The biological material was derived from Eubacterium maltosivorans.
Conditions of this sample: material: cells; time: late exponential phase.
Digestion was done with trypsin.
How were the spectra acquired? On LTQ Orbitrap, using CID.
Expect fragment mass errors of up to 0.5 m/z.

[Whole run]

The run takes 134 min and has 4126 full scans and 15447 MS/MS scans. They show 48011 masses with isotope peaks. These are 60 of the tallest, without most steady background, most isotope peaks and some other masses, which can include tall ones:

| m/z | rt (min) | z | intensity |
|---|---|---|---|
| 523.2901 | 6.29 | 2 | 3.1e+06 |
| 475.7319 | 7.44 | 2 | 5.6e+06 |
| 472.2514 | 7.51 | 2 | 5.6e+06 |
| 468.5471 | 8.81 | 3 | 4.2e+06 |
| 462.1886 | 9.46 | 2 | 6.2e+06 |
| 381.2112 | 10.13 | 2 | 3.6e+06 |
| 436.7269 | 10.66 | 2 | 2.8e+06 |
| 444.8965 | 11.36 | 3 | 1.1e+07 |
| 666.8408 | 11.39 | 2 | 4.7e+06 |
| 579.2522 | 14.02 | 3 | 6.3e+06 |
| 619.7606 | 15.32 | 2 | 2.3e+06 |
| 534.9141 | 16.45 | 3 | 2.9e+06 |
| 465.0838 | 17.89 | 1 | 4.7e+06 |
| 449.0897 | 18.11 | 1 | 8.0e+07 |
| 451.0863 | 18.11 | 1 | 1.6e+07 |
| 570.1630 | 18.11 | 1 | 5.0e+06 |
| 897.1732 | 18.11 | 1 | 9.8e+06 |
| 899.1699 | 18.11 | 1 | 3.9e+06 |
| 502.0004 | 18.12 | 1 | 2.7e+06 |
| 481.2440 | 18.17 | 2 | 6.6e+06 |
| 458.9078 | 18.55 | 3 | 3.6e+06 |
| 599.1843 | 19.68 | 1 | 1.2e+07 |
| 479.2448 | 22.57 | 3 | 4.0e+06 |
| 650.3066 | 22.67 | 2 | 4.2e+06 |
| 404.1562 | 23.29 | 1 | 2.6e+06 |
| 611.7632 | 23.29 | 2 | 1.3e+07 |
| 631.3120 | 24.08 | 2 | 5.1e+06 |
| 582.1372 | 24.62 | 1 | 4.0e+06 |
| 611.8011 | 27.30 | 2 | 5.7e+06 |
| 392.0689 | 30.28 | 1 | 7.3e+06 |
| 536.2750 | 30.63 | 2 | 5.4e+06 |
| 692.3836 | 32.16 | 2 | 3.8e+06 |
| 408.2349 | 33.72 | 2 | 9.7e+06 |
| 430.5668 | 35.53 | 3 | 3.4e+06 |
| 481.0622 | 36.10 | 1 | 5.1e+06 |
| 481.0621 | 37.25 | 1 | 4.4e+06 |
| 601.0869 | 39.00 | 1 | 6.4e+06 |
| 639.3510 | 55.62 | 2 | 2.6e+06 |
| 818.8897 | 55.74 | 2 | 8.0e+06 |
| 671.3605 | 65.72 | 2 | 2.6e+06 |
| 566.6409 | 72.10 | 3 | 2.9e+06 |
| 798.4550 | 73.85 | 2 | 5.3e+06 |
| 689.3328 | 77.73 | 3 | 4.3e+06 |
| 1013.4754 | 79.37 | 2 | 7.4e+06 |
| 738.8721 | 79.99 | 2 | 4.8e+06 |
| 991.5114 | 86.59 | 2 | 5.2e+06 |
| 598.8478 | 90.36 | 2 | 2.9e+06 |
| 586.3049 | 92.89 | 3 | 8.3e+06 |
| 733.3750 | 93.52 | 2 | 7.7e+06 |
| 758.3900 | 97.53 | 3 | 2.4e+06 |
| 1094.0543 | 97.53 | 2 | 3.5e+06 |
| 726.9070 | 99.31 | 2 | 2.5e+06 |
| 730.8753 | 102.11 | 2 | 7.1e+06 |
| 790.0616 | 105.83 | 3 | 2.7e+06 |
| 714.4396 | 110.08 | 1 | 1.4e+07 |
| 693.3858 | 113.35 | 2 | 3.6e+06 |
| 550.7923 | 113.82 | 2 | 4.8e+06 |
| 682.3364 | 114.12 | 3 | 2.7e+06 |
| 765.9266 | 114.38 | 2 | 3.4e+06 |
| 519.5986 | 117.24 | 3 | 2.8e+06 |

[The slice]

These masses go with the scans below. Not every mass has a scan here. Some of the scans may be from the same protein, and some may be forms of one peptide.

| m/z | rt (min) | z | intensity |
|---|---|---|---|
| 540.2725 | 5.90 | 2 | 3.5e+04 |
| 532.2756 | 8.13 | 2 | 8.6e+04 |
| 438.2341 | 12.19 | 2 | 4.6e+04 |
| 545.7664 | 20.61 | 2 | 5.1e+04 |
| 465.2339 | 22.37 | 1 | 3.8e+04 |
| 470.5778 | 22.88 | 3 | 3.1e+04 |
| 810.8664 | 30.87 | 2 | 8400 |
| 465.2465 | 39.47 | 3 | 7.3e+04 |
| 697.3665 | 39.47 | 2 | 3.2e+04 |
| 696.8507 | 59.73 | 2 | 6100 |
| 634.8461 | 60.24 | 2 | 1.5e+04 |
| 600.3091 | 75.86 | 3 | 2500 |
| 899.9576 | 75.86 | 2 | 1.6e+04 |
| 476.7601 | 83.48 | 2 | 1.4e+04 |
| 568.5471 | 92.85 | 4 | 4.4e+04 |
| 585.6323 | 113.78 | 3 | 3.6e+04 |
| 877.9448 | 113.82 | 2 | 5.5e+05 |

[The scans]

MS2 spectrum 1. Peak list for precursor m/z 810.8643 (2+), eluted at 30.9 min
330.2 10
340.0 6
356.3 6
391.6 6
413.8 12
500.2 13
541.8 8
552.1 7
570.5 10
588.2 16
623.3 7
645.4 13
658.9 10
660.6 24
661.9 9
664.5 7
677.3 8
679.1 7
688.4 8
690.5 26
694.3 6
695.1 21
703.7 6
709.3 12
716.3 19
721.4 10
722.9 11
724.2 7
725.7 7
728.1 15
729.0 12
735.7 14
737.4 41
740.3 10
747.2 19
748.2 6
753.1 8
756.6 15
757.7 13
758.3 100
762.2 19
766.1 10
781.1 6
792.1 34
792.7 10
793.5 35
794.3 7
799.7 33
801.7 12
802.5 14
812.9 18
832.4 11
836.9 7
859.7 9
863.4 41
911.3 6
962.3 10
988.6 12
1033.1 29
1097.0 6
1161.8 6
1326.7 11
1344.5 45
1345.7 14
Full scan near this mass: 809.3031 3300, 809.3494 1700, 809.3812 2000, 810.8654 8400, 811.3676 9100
Putative peptide: DKNTEAVTEENIEE
Confidence in the match: high, 99%
Source protein: Uncharacterized protein (CPZ25_009675, A0A2A5T8D1)
Assignments:
762.2: y6
863.4: y7
962.3: y8
588.2: b5
758.3: b7
1344.5: b12
737.4: b13++
340.0: b3-H2O
740.3: b7-H2O
330.2: a3
801.7: precursor-H2O++
1345.7: b12 isotope

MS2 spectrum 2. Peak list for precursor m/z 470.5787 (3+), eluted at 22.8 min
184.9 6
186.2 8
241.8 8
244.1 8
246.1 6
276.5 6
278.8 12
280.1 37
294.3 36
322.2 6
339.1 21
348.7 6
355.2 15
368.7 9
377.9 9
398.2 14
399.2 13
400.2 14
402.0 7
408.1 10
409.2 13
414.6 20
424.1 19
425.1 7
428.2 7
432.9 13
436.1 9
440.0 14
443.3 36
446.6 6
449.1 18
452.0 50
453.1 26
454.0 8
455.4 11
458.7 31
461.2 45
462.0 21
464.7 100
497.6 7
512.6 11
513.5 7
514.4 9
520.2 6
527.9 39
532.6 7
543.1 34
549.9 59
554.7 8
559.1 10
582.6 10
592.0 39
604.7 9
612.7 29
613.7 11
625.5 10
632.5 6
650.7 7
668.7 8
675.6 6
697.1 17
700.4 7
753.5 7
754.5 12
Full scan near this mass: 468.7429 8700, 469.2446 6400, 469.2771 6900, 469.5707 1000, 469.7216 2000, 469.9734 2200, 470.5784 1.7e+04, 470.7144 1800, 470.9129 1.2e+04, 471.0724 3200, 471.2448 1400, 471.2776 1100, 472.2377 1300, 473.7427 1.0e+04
Putative peptide: QVGAILQGHPDM(+15.99)K
Confidence in the match: fairly high, 95%
Source protein: Transketolase (CPZ25_010845, A0A4P9C8J2)
Assignments:
294.3: y2
409.2: y3
322.2: y5++
700.4: y6
414.6: y7++
527.9: y9++
592.0: y11++
559.1: b11++
339.1: b4-NH3
549.9: b11-H2O++
464.7: precursor-H2O+++

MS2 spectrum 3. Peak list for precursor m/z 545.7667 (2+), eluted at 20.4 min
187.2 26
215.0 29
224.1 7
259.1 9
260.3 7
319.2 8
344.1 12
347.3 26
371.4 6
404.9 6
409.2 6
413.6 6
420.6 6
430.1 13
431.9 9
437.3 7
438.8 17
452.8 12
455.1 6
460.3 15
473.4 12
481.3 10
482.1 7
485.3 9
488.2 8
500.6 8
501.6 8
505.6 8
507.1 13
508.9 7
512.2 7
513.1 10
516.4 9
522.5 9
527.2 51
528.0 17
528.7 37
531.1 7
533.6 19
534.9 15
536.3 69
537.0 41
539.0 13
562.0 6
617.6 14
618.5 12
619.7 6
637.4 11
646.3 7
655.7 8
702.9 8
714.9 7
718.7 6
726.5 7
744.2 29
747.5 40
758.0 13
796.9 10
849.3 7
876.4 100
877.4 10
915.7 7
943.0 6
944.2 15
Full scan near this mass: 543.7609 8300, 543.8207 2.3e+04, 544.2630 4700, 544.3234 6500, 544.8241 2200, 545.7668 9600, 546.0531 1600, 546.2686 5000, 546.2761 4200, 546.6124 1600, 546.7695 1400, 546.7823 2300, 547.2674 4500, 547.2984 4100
Putative peptide: DVEESAIAEK
Confidence in the match: high, 99%
Source protein: 4Fe-4S dicluster domain-containing protein (CPZ25_004980, A0A2A5TG25)
Assignments:
347.3: y3
460.3: y4
747.5: y7
876.4: y8
438.8: y8++
488.2: y9++
215.0: b2
344.1: b3
473.4: b4
744.2: b7
944.2: b9
259.1: y2-NH3
455.1: b4-H2O
726.5: b7-H2O
187.2: a2
536.3: precursor-H2O++
877.4: y8 isotope

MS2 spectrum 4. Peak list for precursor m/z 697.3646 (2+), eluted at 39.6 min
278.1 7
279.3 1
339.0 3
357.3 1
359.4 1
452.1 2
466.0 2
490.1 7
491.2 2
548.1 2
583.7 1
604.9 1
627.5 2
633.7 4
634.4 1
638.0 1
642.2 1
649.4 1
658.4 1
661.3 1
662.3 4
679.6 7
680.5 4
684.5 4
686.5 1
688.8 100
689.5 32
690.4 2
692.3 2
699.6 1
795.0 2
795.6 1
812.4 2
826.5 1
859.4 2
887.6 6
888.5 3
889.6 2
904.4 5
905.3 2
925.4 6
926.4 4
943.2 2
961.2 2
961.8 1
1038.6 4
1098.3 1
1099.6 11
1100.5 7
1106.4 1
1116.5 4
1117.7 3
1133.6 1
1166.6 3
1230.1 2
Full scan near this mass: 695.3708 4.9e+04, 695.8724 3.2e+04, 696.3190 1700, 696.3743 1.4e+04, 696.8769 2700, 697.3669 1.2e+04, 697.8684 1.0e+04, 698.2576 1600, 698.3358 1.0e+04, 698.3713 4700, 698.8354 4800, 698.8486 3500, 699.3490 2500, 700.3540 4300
Putative peptide: QVGAILQGHPDMK
Confidence in the match: high, 99%
Source protein: Transketolase (CPZ25_010845, A0A4P9C8J2)
Assignments:
278.1: y2
490.1: y4
627.5: y5
812.4: y7
925.4: y8
1038.6: y9
1166.6: y11
904.4: b9
1116.5: b11
692.3: b7-H2O
1099.6: b11-NH3
688.8: precursor-H2O++
491.2: y4 isotope
905.3: b9 isotope
926.4: y8 isotope
1100.5: b11-NH3 isotope
1117.7: b11 isotope

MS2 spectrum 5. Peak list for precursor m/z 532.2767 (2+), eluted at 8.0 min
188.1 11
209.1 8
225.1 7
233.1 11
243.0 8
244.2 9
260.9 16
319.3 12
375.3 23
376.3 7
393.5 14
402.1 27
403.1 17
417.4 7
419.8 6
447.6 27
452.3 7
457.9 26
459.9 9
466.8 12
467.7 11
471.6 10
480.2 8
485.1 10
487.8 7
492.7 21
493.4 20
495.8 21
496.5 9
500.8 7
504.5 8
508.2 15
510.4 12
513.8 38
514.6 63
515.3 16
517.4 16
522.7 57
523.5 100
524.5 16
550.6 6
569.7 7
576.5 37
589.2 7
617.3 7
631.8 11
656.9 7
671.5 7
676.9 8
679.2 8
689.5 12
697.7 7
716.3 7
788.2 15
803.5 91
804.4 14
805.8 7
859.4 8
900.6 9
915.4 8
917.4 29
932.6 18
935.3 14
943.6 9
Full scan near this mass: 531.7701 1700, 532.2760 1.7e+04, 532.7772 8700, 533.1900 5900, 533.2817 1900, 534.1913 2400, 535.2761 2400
Putative peptide: MENLEKTAK
Confidence in the match: high, 99%
Source protein: Transketolase (CPZ25_010845, A0A4P9C8J2)
Assignments:
319.3: y3
447.6: y4
576.5: y5
689.5: y6
803.5: y7
932.6: y8
466.8: y8++
375.3: b3
617.3: b5
917.4: b8
671.5: y6-H2O
915.4: y8-NH3
243.0: b2-H2O
900.6: b8-NH3
233.1: a2
523.5: precursor-H2O++
376.3: b3 isotope
804.4: y7 isotope

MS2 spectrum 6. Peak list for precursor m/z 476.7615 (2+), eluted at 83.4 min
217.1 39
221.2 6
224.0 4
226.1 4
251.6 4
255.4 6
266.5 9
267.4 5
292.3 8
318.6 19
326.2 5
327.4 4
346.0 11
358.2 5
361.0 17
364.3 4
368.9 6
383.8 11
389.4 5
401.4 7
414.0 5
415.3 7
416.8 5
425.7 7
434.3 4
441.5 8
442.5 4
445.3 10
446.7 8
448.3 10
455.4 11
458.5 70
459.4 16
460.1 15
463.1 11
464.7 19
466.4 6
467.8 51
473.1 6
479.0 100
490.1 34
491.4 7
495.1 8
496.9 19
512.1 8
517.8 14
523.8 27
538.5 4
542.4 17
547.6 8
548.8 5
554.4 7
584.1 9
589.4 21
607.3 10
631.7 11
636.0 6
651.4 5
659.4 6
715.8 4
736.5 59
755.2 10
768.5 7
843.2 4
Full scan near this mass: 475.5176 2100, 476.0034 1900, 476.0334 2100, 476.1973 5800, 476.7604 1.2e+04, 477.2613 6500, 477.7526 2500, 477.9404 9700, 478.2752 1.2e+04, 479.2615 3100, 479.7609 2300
Putative peptide: DTFVPVFK
Confidence in the match: fairly high, 95%
Source protein: Uncharacterized protein (CPZ25_009675, A0A2A5T8D1)
Assignments:
490.1: y4
589.4: y5
736.5: y6
217.1: b2
364.3: b3
463.1: b4
659.4: b6
467.8: precursor-H2O++

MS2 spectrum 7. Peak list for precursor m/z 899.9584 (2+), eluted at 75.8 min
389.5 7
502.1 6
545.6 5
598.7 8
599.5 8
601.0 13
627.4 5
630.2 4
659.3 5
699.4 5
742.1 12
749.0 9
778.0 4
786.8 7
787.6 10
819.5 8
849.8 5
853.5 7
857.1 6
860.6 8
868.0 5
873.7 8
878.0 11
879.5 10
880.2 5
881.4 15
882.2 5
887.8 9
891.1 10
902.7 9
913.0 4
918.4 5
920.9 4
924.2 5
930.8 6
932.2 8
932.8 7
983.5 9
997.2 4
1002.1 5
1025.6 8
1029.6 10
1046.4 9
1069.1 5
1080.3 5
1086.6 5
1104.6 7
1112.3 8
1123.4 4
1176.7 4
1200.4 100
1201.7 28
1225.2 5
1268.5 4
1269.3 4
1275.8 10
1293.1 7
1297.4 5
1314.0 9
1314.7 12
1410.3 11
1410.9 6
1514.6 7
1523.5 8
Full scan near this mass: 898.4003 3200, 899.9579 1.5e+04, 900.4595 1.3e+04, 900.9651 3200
Putative peptide: LIEENPGDDSVQILEK
Confidence in the match: high, 99%
Source protein: Uncharacterized protein (CPZ25_005380, A0A4P9C828)
Assignments:
502.1: y4
630.2: y5
1046.4: y9
1200.4: y11
601.0: y11++
1314.7: y12
786.8: y14++
599.5: b5
983.5: b9
1297.4: b12
1523.5: b14
891.1: precursor-H2O++

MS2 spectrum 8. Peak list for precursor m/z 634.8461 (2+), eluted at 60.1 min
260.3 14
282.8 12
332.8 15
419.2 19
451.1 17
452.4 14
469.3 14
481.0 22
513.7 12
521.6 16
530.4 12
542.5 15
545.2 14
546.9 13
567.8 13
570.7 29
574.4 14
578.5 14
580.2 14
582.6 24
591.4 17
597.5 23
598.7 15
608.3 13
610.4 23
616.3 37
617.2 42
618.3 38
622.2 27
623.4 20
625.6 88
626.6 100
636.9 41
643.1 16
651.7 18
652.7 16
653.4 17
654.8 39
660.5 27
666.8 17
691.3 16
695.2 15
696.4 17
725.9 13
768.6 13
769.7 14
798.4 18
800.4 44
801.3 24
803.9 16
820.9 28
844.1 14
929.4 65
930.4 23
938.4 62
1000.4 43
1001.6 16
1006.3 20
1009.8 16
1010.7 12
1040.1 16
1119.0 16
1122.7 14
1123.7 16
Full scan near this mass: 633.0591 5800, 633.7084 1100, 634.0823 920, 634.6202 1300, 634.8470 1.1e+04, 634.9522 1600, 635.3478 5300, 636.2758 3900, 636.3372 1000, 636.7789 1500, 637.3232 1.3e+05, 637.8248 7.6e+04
Putative peptide: GPNAEQVEIALK
Confidence in the match: high, 99%
Source protein: Transketolase (CPZ25_010845, A0A4P9C8J2)
Assignments:
800.4: y7
929.4: y8
1000.4: y9
469.3: b5
696.4: b7
938.4: b9
451.1: b5-H2O
580.2: b6-NH3
625.6: precursor-H2O++
626.6: precursor-NH3++
801.3: y7 isotope
930.4: y8 isotope

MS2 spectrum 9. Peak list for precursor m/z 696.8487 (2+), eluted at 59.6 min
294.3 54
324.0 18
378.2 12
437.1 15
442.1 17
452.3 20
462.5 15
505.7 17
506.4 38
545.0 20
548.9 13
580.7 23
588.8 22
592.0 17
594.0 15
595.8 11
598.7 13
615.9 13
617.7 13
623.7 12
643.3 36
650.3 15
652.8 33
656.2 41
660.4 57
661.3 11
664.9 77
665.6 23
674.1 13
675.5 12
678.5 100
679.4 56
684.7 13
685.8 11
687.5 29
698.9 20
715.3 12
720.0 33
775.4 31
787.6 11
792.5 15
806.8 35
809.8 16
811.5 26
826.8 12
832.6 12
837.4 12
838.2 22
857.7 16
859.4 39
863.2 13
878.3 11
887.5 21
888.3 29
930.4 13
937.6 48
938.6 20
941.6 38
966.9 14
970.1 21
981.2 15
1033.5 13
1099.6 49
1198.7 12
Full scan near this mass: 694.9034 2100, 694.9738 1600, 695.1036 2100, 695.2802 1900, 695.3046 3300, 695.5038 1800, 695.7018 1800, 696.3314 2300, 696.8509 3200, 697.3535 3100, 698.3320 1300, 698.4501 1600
Putative peptide: (-17.03)-QVGAILQGHPDM(+15.99)K
Confidence in the match: fairly high, 95%
Source protein: Transketolase (CPZ25_010845, A0A4P9C8J2)
Assignments:
294.3: y2
506.4: y4
643.3: y5
941.6: y8
592.0: y11++
452.3: b5
887.5: b9
1099.6: b11
675.5: b7-H2O

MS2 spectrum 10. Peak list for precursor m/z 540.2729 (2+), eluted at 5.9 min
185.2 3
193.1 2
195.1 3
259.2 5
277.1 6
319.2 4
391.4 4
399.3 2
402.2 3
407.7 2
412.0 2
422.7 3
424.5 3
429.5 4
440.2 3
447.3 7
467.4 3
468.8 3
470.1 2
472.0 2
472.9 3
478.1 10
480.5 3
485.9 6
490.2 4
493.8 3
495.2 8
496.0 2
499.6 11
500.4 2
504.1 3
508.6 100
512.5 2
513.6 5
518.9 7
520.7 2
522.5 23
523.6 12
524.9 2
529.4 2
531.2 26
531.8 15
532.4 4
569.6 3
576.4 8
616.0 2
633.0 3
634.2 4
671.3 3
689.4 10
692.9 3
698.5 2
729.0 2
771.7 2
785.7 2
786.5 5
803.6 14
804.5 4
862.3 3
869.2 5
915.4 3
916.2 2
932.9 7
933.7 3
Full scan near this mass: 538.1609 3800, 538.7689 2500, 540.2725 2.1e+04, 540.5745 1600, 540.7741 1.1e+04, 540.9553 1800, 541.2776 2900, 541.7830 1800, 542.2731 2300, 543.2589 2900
Relative to scan 5, the neutral mass is about 15.99 Da heavier. Shared peaks include that scan's y3, y4, y5, y6 and y7.
Putative peptide: M(+15.99)ENLEKTAK
Confidence in the match: high, 99%
Source protein: Transketolase (CPZ25_010845, A0A4P9C8J2)
Assignments:
319.2: y3
447.3: y4
576.4: y5
689.4: y6
803.6: y7
277.1: b2
862.3: b7
786.5: y7-NH3
259.2: b2-H2O
531.2: precursor-H2O++
804.5: y7 isotope

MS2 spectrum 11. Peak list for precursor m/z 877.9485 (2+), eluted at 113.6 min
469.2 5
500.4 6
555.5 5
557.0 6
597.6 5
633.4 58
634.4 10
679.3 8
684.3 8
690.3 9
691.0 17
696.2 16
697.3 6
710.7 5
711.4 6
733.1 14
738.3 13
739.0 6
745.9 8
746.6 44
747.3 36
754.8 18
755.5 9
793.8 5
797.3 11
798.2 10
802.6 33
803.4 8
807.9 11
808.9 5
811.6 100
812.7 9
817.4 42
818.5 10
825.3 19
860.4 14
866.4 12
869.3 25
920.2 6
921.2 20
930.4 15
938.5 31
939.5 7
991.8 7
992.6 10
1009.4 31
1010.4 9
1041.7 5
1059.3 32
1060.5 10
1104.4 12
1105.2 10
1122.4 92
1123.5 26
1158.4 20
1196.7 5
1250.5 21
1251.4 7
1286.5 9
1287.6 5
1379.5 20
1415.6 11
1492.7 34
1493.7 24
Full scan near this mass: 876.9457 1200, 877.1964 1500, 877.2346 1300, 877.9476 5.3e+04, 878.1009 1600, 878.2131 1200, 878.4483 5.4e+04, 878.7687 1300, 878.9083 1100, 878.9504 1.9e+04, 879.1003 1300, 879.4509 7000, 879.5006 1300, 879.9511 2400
Against scan 8, this peptide measures about 486.20 Da heavier. Shared peaks include that scan's b5, b7 and b9. Moved by the same mass: that scan's y7 to 1286.5 (y11 here), y8 to 1415.6 (y12 here).
Putative peptide: GPNAEQVEIALKELED
Confidence in the match: high, 99%
Source protein: Transketolase (CPZ25_010845, A0A4P9C8J2)
Assignments:
633.4: y5
817.4: y7
930.4: y8
1059.3: y9
1158.4: y10
1286.5: y11
1415.6: y12
469.2: b5
696.2: b7
825.3: b8
938.5: b9
1009.4: b10
1122.4: b11
1250.5: b12
1379.5: b13
690.3: b13++
1492.7: b14
811.6: b15++
679.3: b7-NH3
920.2: b9-H2O
921.2: b9-NH3
1104.4: b11-H2O
634.4: y5 isotope
697.3: b7 isotope
818.5: y7 isotope
939.5: b9 isotope
1010.4: b10 isotope
1060.5: y9 isotope
1123.5: b11 isotope
1251.4: b12 isotope
1287.6: y11 isotope
1493.7: b14 isotope

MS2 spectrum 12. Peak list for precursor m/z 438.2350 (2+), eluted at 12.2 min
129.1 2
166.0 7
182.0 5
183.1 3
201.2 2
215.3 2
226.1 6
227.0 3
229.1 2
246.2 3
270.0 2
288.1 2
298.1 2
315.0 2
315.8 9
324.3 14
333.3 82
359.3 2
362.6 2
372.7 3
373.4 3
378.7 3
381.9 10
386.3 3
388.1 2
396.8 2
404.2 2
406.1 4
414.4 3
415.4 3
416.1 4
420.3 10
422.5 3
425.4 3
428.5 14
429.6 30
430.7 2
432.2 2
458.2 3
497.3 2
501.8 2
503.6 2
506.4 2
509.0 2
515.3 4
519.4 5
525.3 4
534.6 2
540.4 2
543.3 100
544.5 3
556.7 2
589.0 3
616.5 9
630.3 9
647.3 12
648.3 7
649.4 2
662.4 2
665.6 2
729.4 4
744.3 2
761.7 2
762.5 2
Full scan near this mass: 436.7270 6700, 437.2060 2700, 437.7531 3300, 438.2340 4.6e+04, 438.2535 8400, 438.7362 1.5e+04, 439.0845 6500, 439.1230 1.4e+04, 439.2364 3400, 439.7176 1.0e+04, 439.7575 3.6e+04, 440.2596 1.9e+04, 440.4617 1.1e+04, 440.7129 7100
Putative peptide: IDKADWK
Confidence in the match: high, 99%
Source protein: Transketolase (CPZ25_010845, A0A4P9C8J2)
Assignments:
333.3: y2
519.4: y4
647.3: y5
324.3: y5++
381.9: y6++
428.5: b4
543.3: b5
729.4: b6
744.3: y6-H2O
525.3: b5-H2O
201.2: a2
515.3: a5
429.6: precursor-H2O++
544.5: b5 isotope
648.3: y5 isotope

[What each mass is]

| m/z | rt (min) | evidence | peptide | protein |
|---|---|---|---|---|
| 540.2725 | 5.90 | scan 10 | M(+15.99)ENLEKTAK | Transketolase (A0A4P9C8J2) |
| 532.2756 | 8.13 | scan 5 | MENLEKTAK | Transketolase (A0A4P9C8J2) |
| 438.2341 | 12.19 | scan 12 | IDKADWK | Transketolase (A0A4P9C8J2) |
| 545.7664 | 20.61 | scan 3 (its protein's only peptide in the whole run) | DVEESAIAEK | 4Fe-4S dicluster domain-containing protein (A0A2A5TG25) (rests on one peptide) |
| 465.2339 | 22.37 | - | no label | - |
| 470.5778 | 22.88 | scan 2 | QVGAILQGHPDM(+15.99)K | Transketolase (A0A4P9C8J2) |
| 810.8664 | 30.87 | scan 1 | DKNTEAVTEENIEE | Uncharacterized protein (A0A2A5T8D1) |
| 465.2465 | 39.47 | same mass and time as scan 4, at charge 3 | QVGAILQGHPDMK | Transketolase (A0A4P9C8J2) |
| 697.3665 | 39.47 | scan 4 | QVGAILQGHPDMK | Transketolase (A0A4P9C8J2) |
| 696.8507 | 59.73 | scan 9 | (-17.03)-QVGAILQGHPDM(+15.99)K | Transketolase (A0A4P9C8J2) |
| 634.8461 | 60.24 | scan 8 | GPNAEQVEIALK | Transketolase (A0A4P9C8J2) |
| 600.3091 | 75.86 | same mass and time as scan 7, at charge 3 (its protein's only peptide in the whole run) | LIEENPGDDSVQILEK | Uncharacterized protein (A0A4P9C828) (rests on one peptide) |
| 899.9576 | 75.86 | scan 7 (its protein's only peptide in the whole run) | LIEENPGDDSVQILEK | Uncharacterized protein (A0A4P9C828) (rests on one peptide) |
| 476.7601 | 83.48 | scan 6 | DTFVPVFK | Uncharacterized protein (A0A2A5T8D1) |
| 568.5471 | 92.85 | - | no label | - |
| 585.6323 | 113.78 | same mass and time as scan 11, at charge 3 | GPNAEQVEIALKELED | Transketolase (A0A4P9C8J2) |
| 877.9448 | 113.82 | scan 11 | GPNAEQVEIALKELED | Transketolase (A0A4P9C8J2) |

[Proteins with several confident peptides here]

- Scans 1 and 6: 2 peptides of Uncharacterized protein (CPZ25_009675, A0A2A5T8D1). These scans cover residues 60-67 and 175-188 of its 188 residues.
- Scans 2, 4, 5, 8, 9, 10, 11 and 12: 5 peptides of Transketolase (CPZ25_010845, A0A4P9C8J2). These scans cover residues 1-9, 91-103, 131-137 and 254-269 of its 269 residues.